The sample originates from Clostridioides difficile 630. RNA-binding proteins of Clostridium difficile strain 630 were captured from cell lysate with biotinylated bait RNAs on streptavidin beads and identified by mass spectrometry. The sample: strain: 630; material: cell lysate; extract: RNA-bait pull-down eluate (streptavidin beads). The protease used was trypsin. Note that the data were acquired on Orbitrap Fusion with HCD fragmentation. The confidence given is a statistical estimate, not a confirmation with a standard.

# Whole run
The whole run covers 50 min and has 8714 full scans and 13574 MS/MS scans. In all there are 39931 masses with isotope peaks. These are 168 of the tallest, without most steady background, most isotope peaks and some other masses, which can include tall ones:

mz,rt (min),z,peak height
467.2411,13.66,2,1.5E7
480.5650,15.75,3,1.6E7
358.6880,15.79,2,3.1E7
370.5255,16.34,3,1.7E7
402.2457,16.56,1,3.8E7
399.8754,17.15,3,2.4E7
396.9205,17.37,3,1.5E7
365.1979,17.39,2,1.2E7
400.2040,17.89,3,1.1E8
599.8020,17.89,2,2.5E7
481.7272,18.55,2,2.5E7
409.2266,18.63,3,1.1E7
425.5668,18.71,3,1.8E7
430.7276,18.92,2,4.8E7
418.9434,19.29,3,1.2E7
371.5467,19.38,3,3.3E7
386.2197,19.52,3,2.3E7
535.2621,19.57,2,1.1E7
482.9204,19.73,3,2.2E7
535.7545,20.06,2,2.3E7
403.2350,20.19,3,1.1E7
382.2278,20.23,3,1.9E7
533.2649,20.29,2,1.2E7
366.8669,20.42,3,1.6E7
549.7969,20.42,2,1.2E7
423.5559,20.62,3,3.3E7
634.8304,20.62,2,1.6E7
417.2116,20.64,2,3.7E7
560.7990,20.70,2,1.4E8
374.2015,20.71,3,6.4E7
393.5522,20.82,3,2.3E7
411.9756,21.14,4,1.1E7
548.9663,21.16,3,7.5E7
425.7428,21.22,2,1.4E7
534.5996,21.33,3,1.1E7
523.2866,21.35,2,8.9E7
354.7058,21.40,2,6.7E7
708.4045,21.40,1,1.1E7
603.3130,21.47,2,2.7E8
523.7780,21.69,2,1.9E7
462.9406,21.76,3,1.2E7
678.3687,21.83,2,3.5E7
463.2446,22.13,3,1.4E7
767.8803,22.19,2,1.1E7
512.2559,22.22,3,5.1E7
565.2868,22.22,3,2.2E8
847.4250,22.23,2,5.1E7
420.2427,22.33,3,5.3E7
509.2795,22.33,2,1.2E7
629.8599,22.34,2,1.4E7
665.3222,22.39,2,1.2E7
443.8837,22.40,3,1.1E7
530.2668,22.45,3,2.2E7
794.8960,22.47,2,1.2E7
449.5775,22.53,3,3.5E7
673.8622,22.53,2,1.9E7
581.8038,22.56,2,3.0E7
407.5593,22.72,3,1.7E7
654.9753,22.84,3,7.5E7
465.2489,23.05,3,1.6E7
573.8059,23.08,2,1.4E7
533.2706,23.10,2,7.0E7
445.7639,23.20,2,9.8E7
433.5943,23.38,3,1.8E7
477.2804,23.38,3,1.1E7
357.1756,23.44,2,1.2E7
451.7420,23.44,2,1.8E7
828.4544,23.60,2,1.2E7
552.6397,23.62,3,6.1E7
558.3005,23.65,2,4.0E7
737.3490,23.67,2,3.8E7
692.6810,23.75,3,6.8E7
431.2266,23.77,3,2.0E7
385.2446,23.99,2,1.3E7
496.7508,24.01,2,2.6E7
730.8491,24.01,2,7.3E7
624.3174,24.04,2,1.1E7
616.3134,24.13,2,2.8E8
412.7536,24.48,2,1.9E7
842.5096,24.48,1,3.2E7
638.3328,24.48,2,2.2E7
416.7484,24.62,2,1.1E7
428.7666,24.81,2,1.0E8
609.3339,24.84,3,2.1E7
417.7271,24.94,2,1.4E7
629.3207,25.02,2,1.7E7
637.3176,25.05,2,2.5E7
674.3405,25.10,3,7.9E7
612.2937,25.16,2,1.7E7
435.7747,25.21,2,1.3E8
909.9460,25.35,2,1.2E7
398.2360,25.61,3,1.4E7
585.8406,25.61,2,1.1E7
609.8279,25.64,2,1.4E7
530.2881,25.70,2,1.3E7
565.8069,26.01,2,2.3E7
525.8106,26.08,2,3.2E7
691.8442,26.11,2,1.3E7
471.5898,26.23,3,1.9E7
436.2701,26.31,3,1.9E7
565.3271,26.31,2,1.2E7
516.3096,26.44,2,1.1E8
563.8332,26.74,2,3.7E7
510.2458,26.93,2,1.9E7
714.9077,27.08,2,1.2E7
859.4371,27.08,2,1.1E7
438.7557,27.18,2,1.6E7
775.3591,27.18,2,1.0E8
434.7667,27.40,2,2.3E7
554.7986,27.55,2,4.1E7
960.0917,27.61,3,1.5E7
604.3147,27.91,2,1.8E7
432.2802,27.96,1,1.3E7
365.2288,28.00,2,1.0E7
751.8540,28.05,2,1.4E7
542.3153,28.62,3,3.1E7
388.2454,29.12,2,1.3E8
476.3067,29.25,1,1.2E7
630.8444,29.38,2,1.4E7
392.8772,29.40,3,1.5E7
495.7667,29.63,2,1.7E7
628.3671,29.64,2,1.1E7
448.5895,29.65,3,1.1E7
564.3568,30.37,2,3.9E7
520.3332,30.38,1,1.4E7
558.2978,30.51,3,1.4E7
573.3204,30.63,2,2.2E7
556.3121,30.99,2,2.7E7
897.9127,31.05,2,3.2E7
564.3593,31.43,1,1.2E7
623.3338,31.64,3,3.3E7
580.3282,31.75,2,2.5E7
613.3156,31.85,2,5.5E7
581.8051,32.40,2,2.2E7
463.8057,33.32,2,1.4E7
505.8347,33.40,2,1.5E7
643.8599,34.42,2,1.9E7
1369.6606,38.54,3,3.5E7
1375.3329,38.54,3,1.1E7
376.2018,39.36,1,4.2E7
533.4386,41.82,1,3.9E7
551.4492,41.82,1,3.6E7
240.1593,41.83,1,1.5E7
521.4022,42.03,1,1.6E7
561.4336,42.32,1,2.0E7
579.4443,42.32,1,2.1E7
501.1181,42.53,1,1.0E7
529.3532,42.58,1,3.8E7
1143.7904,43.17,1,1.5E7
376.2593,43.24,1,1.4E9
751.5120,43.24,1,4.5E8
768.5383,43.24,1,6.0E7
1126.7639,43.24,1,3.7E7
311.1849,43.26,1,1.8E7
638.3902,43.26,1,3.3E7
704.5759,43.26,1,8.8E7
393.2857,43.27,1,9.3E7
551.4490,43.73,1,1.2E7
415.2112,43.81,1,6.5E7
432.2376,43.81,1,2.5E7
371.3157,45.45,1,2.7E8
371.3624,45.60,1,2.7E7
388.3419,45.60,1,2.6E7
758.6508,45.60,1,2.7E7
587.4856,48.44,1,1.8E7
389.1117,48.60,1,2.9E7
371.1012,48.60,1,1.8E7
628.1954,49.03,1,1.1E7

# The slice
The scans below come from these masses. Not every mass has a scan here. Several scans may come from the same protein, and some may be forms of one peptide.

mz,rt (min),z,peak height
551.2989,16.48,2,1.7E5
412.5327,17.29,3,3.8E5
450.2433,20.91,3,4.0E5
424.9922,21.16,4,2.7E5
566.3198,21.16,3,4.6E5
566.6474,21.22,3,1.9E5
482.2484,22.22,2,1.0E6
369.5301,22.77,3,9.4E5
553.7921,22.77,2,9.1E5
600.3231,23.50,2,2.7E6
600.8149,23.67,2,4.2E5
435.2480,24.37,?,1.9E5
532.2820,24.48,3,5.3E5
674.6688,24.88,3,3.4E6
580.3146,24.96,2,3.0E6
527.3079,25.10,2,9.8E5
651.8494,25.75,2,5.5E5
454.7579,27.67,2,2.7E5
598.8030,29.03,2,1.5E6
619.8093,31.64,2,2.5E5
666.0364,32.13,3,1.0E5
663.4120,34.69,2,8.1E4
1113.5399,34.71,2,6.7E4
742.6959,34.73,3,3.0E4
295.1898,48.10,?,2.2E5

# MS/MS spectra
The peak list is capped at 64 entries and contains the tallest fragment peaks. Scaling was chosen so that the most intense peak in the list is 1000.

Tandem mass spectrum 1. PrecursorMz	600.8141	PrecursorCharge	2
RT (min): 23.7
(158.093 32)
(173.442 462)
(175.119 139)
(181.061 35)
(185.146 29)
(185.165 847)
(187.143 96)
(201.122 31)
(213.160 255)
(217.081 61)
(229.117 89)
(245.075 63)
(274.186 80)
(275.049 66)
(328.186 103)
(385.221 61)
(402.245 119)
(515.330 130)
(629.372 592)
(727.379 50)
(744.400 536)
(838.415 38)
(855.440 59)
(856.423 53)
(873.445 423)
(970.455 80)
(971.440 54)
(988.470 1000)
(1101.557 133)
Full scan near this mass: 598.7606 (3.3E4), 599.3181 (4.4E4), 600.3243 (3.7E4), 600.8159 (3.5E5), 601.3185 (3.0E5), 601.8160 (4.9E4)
Assignment: VLDEN[+0.9840]NIQVR
ID confidence: 0.95
Protein: Beta-lactamase-like protein (CD630_03440, Q18D83)
Ions assigned:
988.470 y8
185.165 a2
629.372 y5
744.400 y6
873.445 y7
213.160 b2
175.119 y1
1101.557 y9
515.330 y4
402.245 y3
328.186 b3
229.117 internal LD
274.186 y2
970.455 y8-H2O
245.075 internal DE
385.221 y3-NH3
217.081 internal DE-CO
855.440 y7-H2O
971.440 y8-NH3
856.423 y7-NH3
727.379 y6-NH3
158.093 y1-NH3
201.122 internal LD-CO

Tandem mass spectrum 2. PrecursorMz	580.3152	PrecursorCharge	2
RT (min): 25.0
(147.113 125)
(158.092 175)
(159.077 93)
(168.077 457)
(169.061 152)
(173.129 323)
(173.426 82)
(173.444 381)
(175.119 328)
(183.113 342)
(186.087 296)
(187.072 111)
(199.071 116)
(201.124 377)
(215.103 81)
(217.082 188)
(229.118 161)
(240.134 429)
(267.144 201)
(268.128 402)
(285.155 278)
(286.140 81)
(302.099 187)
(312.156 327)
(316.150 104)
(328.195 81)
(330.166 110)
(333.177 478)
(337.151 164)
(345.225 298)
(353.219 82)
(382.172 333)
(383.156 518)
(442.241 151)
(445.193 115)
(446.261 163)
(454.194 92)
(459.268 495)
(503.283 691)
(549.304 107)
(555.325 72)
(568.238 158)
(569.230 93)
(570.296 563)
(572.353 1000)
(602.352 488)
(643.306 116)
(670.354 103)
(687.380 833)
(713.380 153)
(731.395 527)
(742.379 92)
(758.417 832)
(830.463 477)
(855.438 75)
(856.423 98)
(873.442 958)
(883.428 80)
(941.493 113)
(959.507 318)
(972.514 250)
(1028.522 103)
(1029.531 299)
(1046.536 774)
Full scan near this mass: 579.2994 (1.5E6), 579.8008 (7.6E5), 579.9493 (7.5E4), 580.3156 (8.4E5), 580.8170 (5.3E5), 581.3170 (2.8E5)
Assignment: ISEVEVGIGEK
ID confidence: 0.99
Protein: Bifunctional carbon monoxide dehydrogenase/acetyl-CoA synthase, subunit delta (CD630_07250, Q189S1)
Ions assigned:
1046.536 y10
503.283 y5
731.395 y7
602.352 y6
333.177 y3
830.463 y8
268.128 internal EVG-H2O
201.124 b2
183.113 b2-H2O
312.156 b3-H2O
173.129 a2
959.507 y9
446.261 y4
713.380 y7-H2O
147.113 y1
445.193 internal SEVE
941.493 y9-H2O
330.166 b3
316.150 y3-NH3
1028.522 y10-H2O
286.140 internal EVG
Probably mixed in: QGVDADINGLR, 2+, precursor 579.30. Ions: y1 175.119, b2 186.087, b3 285.155, y3 345.225, y4 459.268, y5 572.353, y6 687.380, y7 758.417, y8 873.442, y9 972.514, y10 1029.531

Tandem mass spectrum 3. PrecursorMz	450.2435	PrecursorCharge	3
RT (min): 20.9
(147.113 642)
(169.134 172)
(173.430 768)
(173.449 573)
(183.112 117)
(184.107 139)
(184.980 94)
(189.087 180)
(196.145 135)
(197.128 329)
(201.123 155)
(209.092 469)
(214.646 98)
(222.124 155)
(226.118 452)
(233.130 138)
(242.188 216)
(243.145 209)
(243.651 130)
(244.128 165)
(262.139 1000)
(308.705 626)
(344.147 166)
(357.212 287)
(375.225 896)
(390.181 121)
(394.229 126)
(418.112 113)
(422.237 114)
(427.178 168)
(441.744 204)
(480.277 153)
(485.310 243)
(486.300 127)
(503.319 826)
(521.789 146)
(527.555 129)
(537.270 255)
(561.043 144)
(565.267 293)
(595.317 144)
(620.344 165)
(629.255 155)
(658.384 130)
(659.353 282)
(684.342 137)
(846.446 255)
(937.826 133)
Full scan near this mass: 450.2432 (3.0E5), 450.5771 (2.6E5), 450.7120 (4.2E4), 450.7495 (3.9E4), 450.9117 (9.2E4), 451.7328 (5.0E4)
Assignment: NKM[+15.9949]LDDIKIDK
ID confidence: 0.99
Protein: Beta-lactamase-like protein (CD630_03440, Q18D83)
Ions assigned:
262.139 y2
375.225 y3
503.319 y4
147.113 y1
308.705 y5²⁺
226.118 b2-NH3
357.212 y3-H2O
485.310 y4-H2O
242.188 internal IK
243.145 b2
344.147 internal LDD
244.128 y2-H2O
480.277 y8²⁺
243.651 y4-NH3²⁺
390.181 b3

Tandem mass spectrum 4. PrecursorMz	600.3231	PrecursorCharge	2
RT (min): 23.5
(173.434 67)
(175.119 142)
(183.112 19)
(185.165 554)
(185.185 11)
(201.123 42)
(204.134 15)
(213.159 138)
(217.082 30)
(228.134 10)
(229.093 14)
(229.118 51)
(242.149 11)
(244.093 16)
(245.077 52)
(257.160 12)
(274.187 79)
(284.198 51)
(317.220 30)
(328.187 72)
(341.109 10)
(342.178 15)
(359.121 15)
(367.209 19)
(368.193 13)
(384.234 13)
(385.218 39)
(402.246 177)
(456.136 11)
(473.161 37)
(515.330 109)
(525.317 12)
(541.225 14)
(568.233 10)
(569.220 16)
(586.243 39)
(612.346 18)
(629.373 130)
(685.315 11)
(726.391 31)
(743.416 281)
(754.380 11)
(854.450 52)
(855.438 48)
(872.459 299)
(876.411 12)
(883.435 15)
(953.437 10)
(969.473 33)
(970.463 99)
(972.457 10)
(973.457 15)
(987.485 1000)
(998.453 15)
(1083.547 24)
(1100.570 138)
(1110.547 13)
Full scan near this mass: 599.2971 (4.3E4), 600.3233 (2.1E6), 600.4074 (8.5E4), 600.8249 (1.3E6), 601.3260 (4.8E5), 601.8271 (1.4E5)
Relative to scan 1, the neutral mass is about 0.98 Da lighter. Recurring here: scan 1's b2, b3, y1, y2, y3, y4 and y5. Shifted by that mass: scan 1's y6 to 743.416, y7 to 872.459, y8 to 987.485, y9 to 1100.570.
Assignment: VLDENNIQVR
ID confidence: 0.99
Protein: Beta-lactamase-like protein (CD630_03440, Q18D83)
Ions assigned:
987.485 y8
185.165 a2
872.459 y7
743.416 y6
402.246 y3
175.119 y1
213.159 b2
1100.570 y9
629.373 y5
515.330 y4
970.463 y8-NH3
274.187 y2
328.187 b3
245.077 internal DE
854.450 y7-H2O
229.118 internal LD
855.438 y7-NH3
201.123 internal LD-CO
385.218 y3-NH3
473.161 internal DENN
969.473 y8-H2O
726.391 y6-NH3
217.082 internal DE-CO
1083.547 y9-NH3
612.346 y5-NH3
244.093 internal EN
359.121 internal DEN
342.178 internal NNI
229.093 internal NN
384.234 y3-H2O
257.160 y2-NH3
685.315 b6
242.149 internal IQ
341.109 internal DEN-H2O
228.134 internal NI

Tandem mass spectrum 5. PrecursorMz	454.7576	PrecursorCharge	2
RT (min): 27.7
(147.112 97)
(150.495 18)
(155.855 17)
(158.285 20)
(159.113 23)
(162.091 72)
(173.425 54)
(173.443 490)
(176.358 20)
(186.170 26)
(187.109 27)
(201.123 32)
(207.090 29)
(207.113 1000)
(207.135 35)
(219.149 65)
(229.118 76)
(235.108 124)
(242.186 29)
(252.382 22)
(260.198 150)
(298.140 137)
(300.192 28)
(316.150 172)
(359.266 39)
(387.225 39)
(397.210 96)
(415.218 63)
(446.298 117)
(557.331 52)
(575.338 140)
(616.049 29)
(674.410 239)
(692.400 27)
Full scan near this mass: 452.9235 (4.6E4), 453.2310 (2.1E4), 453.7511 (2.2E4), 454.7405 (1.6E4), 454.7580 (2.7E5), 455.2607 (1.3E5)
Assignment: SFVESVIK
ID confidence: 0.99
Protein: Exonuclease (CD630_17900, Q186Z9)
Ions assigned:
207.113 a2
674.410 y6
316.150 internal VES
260.198 y2
575.338 y5
298.140 internal VES-H2O
235.108 b2
446.298 y4
147.112 y1
229.118 internal VE
415.218 internal VESV
557.331 y5-H2O
359.266 y3
201.123 internal VE-CO
242.186 y2-H2O
300.192 internal SVI
187.109 internal SV
159.113 internal SV-CO

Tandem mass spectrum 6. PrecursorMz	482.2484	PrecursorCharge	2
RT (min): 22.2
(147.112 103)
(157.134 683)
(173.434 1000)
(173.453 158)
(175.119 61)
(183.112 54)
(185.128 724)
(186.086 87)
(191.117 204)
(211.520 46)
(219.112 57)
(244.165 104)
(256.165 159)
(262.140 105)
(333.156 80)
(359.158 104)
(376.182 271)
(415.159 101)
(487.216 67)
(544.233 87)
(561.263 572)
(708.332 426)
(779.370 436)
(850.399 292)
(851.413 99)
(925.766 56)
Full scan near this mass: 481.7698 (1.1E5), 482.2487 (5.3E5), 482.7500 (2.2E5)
Assignment: LAAFGQNDK
ID confidence: 0.99
Protein: Bifunctional carbon monoxide dehydrogenase/acetyl-CoA synthase, subunit delta (CD630_07250, Q189S1)
Ions assigned:
185.128 b2
157.134 a2
561.263 y5
779.370 y7
708.332 y6
850.399 y8
376.182 y3
191.117 internal AF-CO
256.165 b3
262.140 y2
359.158 y3-NH3
147.112 y1
415.159 internal GQND
186.086 internal GQ
544.233 y5-NH3
333.156 internal FGQ
487.216 y4-NH3
219.112 internal AF

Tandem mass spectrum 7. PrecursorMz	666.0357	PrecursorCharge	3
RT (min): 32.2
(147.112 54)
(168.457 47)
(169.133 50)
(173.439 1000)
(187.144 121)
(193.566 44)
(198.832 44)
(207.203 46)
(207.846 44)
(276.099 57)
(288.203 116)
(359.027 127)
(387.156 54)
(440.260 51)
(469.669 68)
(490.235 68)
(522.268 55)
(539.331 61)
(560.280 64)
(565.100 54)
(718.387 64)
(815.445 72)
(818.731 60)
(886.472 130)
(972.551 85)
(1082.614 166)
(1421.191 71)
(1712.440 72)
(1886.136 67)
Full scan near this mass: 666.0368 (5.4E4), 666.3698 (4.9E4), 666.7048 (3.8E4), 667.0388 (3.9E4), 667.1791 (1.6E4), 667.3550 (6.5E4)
Assignment: TLQM[+15.9949]PIITPVAFEVGHVK
ID confidence: 0.90
Protein: Bifunctional carbon monoxide dehydrogenase/acetyl-CoA synthase, subunit delta (CD630_07250, Q189S1)
Ions assigned:
1082.614 y10
886.472 y8
187.144 a2
815.445 y7
490.235 b4
539.331 y5
147.112 y1
440.260 y4

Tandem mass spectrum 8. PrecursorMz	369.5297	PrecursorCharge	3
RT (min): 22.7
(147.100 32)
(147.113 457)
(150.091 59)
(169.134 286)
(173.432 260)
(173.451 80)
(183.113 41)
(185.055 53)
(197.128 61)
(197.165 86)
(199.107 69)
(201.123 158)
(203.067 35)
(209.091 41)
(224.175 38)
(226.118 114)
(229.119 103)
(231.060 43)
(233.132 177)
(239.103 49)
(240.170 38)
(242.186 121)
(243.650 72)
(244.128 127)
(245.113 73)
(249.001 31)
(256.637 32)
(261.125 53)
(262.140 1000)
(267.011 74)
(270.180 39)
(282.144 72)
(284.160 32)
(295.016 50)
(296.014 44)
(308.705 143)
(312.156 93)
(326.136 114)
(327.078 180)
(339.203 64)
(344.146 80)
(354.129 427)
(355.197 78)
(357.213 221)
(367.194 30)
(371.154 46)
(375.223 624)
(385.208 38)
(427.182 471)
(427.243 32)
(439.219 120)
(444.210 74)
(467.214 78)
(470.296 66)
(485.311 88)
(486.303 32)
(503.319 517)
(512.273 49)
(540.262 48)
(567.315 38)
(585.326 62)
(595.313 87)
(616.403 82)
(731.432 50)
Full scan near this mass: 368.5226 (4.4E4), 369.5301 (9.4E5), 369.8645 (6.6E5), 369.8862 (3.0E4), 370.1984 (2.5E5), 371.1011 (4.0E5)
Relative to scan 3, this peptide measures about 242.14 Da lighter. Shared peaks include that scan's y1, y2, y3, y4 and y5²⁺.
Assignment: M[+15.9949]LDDIKIDK
ID confidence: 0.99
Protein: Beta-lactamase-like protein (CD630_03440, Q18D83)
Ions assigned:
262.140 y2
375.223 y3
503.319 y4
427.182 b4-CH4SO
147.113 y1
357.213 y3-H2O
233.132 a2
201.123 internal LD-CO
308.705 y5²⁺
244.128 y2-H2O
242.186 internal IK
229.119 internal LD
312.156 b3-CH4SO
485.311 y4-H2O
616.403 y5
344.146 internal LDD
245.113 y2-NH3
243.650 y4-NH3²⁺
470.296 internal DIKI
197.128 b2-CH4SO
261.125 b2
731.432 y6
231.060 internal DD
203.067 internal DD-CO

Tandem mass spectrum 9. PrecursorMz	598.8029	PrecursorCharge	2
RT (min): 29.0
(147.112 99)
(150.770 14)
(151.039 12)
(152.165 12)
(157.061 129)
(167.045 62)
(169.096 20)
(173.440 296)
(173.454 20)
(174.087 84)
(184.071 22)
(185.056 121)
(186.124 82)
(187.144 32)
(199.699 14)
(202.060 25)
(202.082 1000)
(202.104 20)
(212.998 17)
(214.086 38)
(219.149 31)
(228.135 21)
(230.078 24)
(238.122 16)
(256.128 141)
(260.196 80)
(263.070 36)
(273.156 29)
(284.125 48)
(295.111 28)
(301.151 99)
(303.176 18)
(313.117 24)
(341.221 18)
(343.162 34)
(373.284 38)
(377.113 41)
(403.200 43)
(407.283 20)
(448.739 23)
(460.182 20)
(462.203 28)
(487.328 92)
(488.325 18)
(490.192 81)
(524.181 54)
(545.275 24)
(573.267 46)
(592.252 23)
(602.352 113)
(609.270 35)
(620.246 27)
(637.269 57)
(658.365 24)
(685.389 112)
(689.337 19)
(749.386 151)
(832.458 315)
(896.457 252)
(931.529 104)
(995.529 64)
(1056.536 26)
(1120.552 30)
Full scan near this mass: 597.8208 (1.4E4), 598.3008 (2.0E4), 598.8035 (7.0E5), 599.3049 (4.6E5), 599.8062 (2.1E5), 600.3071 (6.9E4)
Assignment: SNVFM[+15.9949]DNILK
ID confidence: 0.99
Protein: Beta-lactamase-like protein (CD630_03440, Q18D83)
Ions assigned:
202.082 b2
832.458 y7-CH4SO
896.457 y7
749.386 y6
185.056 b2-NH3
602.352 y5
685.389 y6-CH4SO
931.529 y8-CH4SO
147.112 y1
301.151 b3
487.328 y4
174.087 a2
260.196 y2
995.529 y8
524.181 internal FM[+15.9949]DN
284.125 b3-NH3
377.113 internal M[+15.9949]DN
373.284 y3
263.070 internal M[+15.9949]D
343.162 internal DNI
273.156 a3
295.111 internal FM[+15.9949]
230.078 internal DN
448.739 y7²⁺
184.071 b2-H2O
228.135 internal NI
341.221 internal NIL

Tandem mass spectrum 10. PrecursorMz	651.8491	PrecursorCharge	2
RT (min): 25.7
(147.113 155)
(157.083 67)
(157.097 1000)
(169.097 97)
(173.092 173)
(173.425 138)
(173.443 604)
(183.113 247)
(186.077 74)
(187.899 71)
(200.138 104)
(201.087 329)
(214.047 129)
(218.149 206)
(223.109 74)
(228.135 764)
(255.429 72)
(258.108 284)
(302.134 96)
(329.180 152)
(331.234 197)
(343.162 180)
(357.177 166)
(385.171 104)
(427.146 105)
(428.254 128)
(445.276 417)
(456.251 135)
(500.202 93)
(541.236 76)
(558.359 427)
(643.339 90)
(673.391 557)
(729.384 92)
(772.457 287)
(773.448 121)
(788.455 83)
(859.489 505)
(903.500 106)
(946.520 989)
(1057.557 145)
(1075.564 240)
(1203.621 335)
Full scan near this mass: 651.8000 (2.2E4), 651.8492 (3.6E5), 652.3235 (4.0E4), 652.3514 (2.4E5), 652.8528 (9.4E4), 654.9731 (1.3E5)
Assignment: VGAESSVDINLAK
ID confidence: 0.99
Protein: Bifunctional carbon monoxide dehydrogenase/acetyl-CoA synthase, subunit delta (CD630_07250, Q189S1)
Ions assigned:
157.097 b2
946.520 y9
228.135 b3
673.391 y6
859.489 y8
558.359 y5
445.276 y4
1203.621 y12
201.087 internal AE
772.457 y7
258.108 internal GAE
1075.564 y10
218.149 y2
331.234 y3
343.162 internal DIN
173.092 internal AE-CO
357.177 b4
147.113 y1
329.180 a4
1057.557 y10-H2O
428.254 y4-NH3
200.138 a3
302.134 internal SVD
643.339 precursor-NH3²⁺

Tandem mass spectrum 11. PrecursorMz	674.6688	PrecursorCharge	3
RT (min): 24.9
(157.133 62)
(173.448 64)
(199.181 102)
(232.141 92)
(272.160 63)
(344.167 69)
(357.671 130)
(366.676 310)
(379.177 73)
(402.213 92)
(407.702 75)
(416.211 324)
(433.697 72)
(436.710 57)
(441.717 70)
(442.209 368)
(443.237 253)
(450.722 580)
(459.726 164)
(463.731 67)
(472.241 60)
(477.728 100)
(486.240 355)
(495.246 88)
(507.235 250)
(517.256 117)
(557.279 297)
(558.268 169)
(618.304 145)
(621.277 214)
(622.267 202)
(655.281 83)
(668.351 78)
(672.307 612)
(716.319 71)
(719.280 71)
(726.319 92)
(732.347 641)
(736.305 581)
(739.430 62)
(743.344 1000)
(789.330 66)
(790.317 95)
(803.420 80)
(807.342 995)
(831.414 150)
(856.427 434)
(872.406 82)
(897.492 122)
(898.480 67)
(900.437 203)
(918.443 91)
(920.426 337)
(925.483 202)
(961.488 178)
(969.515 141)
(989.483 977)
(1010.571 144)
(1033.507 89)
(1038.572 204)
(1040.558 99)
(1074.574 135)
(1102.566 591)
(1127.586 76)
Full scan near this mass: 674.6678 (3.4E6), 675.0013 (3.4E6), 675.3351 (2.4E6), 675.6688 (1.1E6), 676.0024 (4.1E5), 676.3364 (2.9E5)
Assignment: no reliable match
Seems to contain ions of: M[+15.9949]RVNTNVSALIANNQM[+15.9949]GR, 3+, precursor 674.34. Ions: y2 232.141, y3 379.177, y4 507.235, b4 517.256, b5 618.304, y5 621.277, b6 732.347, b7 831.414, b8 918.443, b9 989.483, b10 1102.566

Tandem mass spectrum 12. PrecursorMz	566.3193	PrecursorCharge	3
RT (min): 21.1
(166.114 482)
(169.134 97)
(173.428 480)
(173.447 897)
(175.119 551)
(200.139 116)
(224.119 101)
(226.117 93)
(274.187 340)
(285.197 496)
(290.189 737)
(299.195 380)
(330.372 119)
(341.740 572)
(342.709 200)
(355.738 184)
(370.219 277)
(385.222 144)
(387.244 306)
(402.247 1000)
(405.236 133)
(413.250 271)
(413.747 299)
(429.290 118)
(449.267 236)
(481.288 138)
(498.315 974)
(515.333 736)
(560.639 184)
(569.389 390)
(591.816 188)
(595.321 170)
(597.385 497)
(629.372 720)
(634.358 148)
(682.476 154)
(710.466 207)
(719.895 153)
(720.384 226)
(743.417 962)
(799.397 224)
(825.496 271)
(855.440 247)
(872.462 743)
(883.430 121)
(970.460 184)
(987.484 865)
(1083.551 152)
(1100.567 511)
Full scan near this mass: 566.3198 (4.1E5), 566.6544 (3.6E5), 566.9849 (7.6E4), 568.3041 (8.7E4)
Compared with scan 4, this peptide measures about 497.30 Da heavier. Recurring here: that scan's y2, y3, y4, y5, y6, y7, y8 and y9. Shifted by that mass: that scan's b2 to 710.466 (b6 here), b3 to 825.496 (b7 here).
Assignment: RVNKVLDENNIQVR
ID confidence: 0.99
Protein: Beta-lactamase-like protein (CD630_03440, Q18D83)
Ions assigned:
402.247 y3
498.315 b4
743.417 y6
987.484 y8
872.462 y7
290.189 b5-H2O²⁺
515.333 y4
629.372 y5
175.119 y1
1100.567 y9
597.385 b5
569.389 a5
299.195 b5²⁺
274.187 y2
370.219 b3
825.496 b7
413.250 b7²⁺
855.440 y7-NH3
710.466 b6
591.816 b10²⁺
560.639 precursor-NH3³⁺
970.460 y8-NH3
355.738 b6²⁺
682.476 a6
1083.551 y9-NH3
385.222 y3-NH3
481.288 b4-NH3

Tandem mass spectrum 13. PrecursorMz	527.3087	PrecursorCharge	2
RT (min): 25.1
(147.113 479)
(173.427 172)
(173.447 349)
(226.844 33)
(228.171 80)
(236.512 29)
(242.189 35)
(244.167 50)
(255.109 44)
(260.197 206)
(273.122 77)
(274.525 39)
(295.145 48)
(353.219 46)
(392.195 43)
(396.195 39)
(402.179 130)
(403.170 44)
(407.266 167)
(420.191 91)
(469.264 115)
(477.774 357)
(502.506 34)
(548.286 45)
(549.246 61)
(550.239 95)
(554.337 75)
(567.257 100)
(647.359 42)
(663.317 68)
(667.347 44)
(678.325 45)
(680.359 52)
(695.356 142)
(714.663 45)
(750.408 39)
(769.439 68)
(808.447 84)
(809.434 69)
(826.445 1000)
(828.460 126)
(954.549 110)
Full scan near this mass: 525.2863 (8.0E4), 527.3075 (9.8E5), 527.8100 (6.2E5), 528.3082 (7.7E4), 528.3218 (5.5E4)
Assignment: VKGNTFFIK
ID confidence: 0.99
Protein: Beta-lactamase-like protein (CD630_03440, Q18D83)
Ions assigned:
826.445 y7
147.113 y1
477.774 y8²⁺
260.197 y2
407.266 y3
469.264 y8-NH3²⁺
954.549 y8
420.191 internal GNTF
228.171 b2
273.122 internal GNT
554.337 y4
295.145 internal FF
255.109 internal GNT-H2O
396.195 internal TFF

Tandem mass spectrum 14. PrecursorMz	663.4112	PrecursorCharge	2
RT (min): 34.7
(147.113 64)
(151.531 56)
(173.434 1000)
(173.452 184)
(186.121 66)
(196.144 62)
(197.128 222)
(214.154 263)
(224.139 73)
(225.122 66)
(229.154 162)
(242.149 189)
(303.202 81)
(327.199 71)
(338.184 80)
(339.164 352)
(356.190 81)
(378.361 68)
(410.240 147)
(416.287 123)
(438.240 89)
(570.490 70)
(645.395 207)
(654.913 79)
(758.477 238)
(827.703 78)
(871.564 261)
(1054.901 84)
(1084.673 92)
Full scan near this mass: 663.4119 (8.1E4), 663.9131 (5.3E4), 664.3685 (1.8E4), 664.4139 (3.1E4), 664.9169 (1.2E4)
Assignment: QLNVLLTQLGVK
ID confidence: 0.99
Protein: Bifunctional carbon monoxide dehydrogenase/acetyl-CoA synthase, subunit delta (CD630_07250, Q189S1)
Ions assigned:
339.164 b3-NH3
214.154 a2
871.564 y8
758.477 y7
645.395 y6
242.149 b2
229.154 y2-NH3
416.287 y4
1084.673 y10
438.240 b4-NH3
303.202 y3
356.190 b3
338.184 b3-H2O
224.139 b2-H2O
225.122 b2-NH3
147.113 y1

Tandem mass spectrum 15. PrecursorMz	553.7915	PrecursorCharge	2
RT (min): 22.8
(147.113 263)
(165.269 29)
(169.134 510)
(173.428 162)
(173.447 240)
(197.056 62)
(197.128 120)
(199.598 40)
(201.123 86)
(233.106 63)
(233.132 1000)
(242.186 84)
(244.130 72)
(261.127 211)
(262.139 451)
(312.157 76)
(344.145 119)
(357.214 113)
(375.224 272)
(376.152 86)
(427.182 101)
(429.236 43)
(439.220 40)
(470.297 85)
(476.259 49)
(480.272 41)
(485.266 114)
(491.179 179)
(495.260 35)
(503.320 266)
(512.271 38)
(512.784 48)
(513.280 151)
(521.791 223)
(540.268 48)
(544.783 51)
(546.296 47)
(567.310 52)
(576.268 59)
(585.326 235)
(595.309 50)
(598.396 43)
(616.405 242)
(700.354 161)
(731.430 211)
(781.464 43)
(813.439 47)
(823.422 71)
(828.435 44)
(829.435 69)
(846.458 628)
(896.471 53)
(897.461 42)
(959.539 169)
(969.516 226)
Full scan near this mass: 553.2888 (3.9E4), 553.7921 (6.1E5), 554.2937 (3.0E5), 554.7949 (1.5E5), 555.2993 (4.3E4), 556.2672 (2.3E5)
Same neutral mass as scan 8, in a different charge state and at about the same time. Recurring here: scan 8's b2, y1, y2, y3, y4, y5 and y6.
Assignment: M[+15.9949]LDDIKIDK
ID confidence: 0.99
Protein: Beta-lactamase-like protein (CD630_03440, Q18D83)
Ions assigned:
233.132 a2
846.458 y7
262.139 y2
375.224 y3
503.320 y4
147.113 y1
616.405 y5
521.791 precursor-CH4SO²⁺
261.127 b2
731.430 y6
491.179 b4
959.539 y8
197.128 b2-CH4SO
344.145 internal LDD
357.214 y3-H2O
427.182 b4-CH4SO
376.152 b3
470.297 internal DIKI
242.186 internal IK
312.157 b3-CH4SO
244.130 y2-H2O
829.435 y7-NH3
896.471 b8-CH4SO
544.783 precursor-H2O²⁺
540.268 b5-CH4SO
598.396 y5-H2O
480.272 y8²⁺

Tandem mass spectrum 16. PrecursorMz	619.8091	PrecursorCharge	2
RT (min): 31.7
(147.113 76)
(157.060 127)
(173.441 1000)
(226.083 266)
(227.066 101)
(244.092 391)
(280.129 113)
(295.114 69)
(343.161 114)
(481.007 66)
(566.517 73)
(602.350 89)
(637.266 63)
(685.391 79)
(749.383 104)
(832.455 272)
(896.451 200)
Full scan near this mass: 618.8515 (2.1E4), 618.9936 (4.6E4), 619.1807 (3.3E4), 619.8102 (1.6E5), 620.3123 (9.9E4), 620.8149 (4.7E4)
Relative to scan 9, this peptide measures about 42.01 Da heavier. Recurring here: scan 9's y1, y5, y6 and y7. Shifted by that mass: scan 9's b2 to 244.092, b3 to 343.161.
Assignment: [+42.0106]-SNVFM[+15.9949]DNILK
ID confidence: 0.85
Lower-ranked matches: anything else (prob. 0.15)
Protein: Beta-lactamase-like protein (CD630_03440, Q18D83)
Ions assigned:
244.092 b2
832.455 y7-CH4SO
226.083 b2-H2O
896.451 y7
343.161 b3
749.383 y6
227.066 b2-NH3
602.350 y5
685.391 y6-CH4SO
147.113 y1
637.266 b5

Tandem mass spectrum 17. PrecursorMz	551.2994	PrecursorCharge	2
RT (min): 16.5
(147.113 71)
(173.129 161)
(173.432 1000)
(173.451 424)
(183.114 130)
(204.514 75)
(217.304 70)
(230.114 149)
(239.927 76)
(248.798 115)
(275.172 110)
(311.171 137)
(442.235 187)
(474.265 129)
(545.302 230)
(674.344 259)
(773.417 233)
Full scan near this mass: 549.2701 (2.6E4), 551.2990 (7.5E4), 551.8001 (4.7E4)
Assignment: VTQVEAAQQK
ID confidence: 0.99
Protein: Flagellar motor switch protein FliG (fliG, Q18CZ0)
Ions assigned:
674.344 y6
773.417 y7
545.302 y5
442.235 y8-H2O²⁺
173.129 a2
230.114 internal TQ
311.171 b3-H2O
183.114 b2-H2O
474.265 y4
275.172 y2
147.113 y1

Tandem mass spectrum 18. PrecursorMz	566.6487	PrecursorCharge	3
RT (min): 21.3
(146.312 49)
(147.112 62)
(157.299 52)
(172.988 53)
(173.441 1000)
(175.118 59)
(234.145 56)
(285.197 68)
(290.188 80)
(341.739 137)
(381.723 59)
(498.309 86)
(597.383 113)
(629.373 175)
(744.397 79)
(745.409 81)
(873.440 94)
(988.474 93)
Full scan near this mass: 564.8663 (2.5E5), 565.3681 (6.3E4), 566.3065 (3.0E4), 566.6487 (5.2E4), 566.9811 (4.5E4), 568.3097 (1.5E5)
Against scan 12, this peptide measures about 0.99 Da heavier. The peaks in common include that scan's b4, b5, y1 and y5. Moved by the same mass: that scan's y6 to 744.397, y7 to 873.440, y8 to 988.474.
Assignment: RVNKVLDEN[+0.9840]NIQVR
ID confidence: 0.95
Protein: Beta-lactamase-like protein (CD630_03440, Q18D83)
Ions assigned:
629.373 y5
597.383 b5
873.440 y7
988.474 y8
498.309 b4
290.188 b5-H2O²⁺
744.397 y6
175.118 y1

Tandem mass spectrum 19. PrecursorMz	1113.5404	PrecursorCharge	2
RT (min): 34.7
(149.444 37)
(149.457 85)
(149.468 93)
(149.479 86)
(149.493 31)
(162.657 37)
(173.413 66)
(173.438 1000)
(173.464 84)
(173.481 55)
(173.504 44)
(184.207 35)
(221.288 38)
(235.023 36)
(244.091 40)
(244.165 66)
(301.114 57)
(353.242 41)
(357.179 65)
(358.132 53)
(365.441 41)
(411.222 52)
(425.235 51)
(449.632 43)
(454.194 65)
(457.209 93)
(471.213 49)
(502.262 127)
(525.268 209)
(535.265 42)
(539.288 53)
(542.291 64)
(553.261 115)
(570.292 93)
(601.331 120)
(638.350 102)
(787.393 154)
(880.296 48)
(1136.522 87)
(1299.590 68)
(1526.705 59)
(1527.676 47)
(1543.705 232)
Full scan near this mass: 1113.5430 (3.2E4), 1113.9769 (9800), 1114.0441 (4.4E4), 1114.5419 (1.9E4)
Assignment: LGGENVLPFYSFDGEVGNSPK
ID confidence: 0.99
Protein: Bifunctional carbon monoxide dehydrogenase/acetyl-CoA synthase, subunit delta (CD630_07250, Q189S1)
Ions assigned:
1543.705 y14
787.393 y8
502.262 y5
601.331 y6
553.261 b6-NH3
570.292 b6
1136.522 y11
1299.590 y12
244.165 y2
454.194 b5-NH3
357.179 b4
542.291 a6
301.114 internal GEN
244.091 internal GGE

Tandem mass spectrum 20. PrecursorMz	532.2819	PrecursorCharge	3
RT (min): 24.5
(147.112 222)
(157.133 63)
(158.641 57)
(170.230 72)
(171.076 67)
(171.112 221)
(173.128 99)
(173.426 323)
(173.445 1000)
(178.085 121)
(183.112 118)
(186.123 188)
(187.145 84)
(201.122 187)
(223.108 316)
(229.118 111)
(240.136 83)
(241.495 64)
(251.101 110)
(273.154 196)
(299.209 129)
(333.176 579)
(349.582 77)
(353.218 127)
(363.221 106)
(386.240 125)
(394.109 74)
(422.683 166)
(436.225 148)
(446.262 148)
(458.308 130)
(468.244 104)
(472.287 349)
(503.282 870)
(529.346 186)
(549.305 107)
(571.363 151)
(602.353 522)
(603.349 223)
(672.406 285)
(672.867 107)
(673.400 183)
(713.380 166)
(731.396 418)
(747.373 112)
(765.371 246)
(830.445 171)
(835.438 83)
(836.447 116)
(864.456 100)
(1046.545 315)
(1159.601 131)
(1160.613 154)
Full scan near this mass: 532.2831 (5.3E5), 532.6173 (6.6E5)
Against scan 2, the neutral mass is about 435.21 Da heavier. Shared peaks include scan 2's y1, y3, y4, y5, y6, y7, y8 and y10. Moved by the same mass: that scan's b3 to 765.371 (b7 here).
Assignment: YSGKISEVEVGIGEK
ID confidence: 0.99
Protein: Bifunctional carbon monoxide dehydrogenase/acetyl-CoA synthase, subunit delta (CD630_07250, Q189S1)
Ions assigned:
503.282 y5
333.176 y3
602.353 y6
731.396 y7
223.108 a2
1046.545 y10
765.371 b7
147.112 y1
171.112 internal GI
273.154 internal SGK
186.123 internal GK
201.122 internal IS
830.445 y8
713.380 y7-H2O
1160.613 y11+i
446.262 y4
436.225 b4
1159.601 y11
299.209 internal GKI
386.240 internal SGKI
183.112 internal IS-H2O
836.447 a8
747.373 b7-H2O
229.118 internal EV
251.101 b2
549.305 b5
672.867 y13²⁺
864.456 b8
173.128 internal IS-CO

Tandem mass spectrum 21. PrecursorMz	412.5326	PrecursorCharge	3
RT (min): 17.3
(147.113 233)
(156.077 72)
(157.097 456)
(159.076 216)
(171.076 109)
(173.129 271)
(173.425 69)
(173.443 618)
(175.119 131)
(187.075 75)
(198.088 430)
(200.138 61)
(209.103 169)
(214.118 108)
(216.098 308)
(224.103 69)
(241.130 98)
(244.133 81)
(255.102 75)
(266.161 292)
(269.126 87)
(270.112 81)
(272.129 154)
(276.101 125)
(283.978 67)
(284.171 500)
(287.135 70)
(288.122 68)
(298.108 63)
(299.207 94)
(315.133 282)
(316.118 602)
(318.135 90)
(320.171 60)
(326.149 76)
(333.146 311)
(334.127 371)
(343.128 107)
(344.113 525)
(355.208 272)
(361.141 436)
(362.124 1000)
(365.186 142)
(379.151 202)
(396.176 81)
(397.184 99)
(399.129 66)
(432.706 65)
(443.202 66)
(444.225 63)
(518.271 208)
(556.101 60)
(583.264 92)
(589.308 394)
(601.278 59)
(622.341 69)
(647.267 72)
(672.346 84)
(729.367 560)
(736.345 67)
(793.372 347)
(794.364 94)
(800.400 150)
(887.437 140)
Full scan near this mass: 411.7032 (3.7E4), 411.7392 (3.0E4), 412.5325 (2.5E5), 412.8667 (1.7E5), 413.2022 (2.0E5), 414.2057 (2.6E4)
Assignment: GVGASAGM[+15.9949]AYAHK
ID confidence: 0.99
Protein: Bifunctional carbon monoxide dehydrogenase/acetyl-CoA synthase, subunit delta (CD630_07250, Q189S1)
Ions assigned:
729.367 y7-CH4SO
284.171 y2
157.097 b2
198.088 internal GAS-H2O
589.308 y5
793.372 y7
216.098 internal GAS
266.161 y2-H2O
355.208 y3
147.113 y1
518.271 y4
800.400 y8-CH4SO
365.186 y7-CH4SO²⁺
887.437 y9-CH4SO
276.101 internal AGM[+15.9949]
214.118 b3
397.184 y7²⁺
672.346 y6-CH4SO
287.135 internal GASA
736.345 y6
443.202 internal AYAH
432.706 y8²⁺

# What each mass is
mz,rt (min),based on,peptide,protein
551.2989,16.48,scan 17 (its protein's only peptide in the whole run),VTQVEAAQQK,fliG (rests on one peptide)
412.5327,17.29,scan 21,GVGASAGM[+15.9949]AYAHK,"Bifunctional carbon monoxide dehydrogenase/acetyl-CoA synthase, subunit delta (Q189S1)"
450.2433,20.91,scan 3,NKM[+15.9949]LDDIKIDK,Beta-lactamase-like protein (Q18D83)
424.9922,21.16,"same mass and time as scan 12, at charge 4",RVNKVLDENNIQVR,Beta-lactamase-like protein (Q18D83)
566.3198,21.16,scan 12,RVNKVLDENNIQVR,Beta-lactamase-like protein (Q18D83)
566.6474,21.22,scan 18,RVNKVLDEN[+0.9840]NIQVR,Beta-lactamase-like protein (Q18D83)
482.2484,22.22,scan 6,LAAFGQNDK,"Bifunctional carbon monoxide dehydrogenase/acetyl-CoA synthase, subunit delta (Q189S1)"
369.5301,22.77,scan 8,M[+15.9949]LDDIKIDK,Beta-lactamase-like protein (Q18D83)
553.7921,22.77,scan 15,M[+15.9949]LDDIKIDK,Beta-lactamase-like protein (Q18D83)
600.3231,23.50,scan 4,VLDENNIQVR,Beta-lactamase-like protein (Q18D83)
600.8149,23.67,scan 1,VLDEN[+0.9840]NIQVR,Beta-lactamase-like protein (Q18D83)
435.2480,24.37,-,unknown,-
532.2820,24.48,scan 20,YSGKISEVEVGIGEK,"Bifunctional carbon monoxide dehydrogenase/acetyl-CoA synthase, subunit delta (Q189S1)"
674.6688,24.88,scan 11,unknown,-
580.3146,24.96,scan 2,ISEVEVGIGEK,"Bifunctional carbon monoxide dehydrogenase/acetyl-CoA synthase, subunit delta (Q189S1)"
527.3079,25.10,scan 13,VKGNTFFIK,Beta-lactamase-like protein (Q18D83)
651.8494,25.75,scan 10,VGAESSVDINLAK,"Bifunctional carbon monoxide dehydrogenase/acetyl-CoA synthase, subunit delta (Q189S1)"
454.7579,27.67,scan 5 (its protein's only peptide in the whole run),SFVESVIK,Exonuclease (Q186Z9) (rests on one peptide)
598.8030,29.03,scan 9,SNVFM[+15.9949]DNILK,Beta-lactamase-like protein (Q18D83)
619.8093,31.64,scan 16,[+42.0106]-SNVFM[+15.9949]DNILK,Beta-lactamase-like protein (Q18D83)
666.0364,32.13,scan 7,TLQM[+15.9949]PIITPVAFEVGHVK,"Bifunctional carbon monoxide dehydrogenase/acetyl-CoA synthase, subunit delta (Q189S1)"
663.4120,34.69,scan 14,QLNVLLTQLGVK,"Bifunctional carbon monoxide dehydrogenase/acetyl-CoA synthase, subunit delta (Q189S1)"
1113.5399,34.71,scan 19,LGGENVLPFYSFDGEVGNSPK,"Bifunctional carbon monoxide dehydrogenase/acetyl-CoA synthase, subunit delta (Q189S1)"
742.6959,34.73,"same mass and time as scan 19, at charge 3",LGGENVLPFYSFDGEVGNSPK,"Bifunctional carbon monoxide dehydrogenase/acetyl-CoA synthase, subunit delta (Q189S1)"
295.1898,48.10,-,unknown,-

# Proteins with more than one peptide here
- Scans 1, 3, 4, 8, 9, 12, 13, 15, 16 and 18: 6 peptides of Beta-lactamase-like protein (CD630_03440, Q18D83). These scans cover residues 6-14, 43-56 and 108-128 of its 303 residues.
- Scans 2, 6, 7, 10, 14, 19, 20 and 21: 8 peptides of Bifunctional carbon monoxide dehydrogenase/acetyl-CoA synthase, subunit delta (CD630_07250, Q189S1). These scans cover residues 10-24, 28-48, 165-202 and 231-257 of its 314 residues.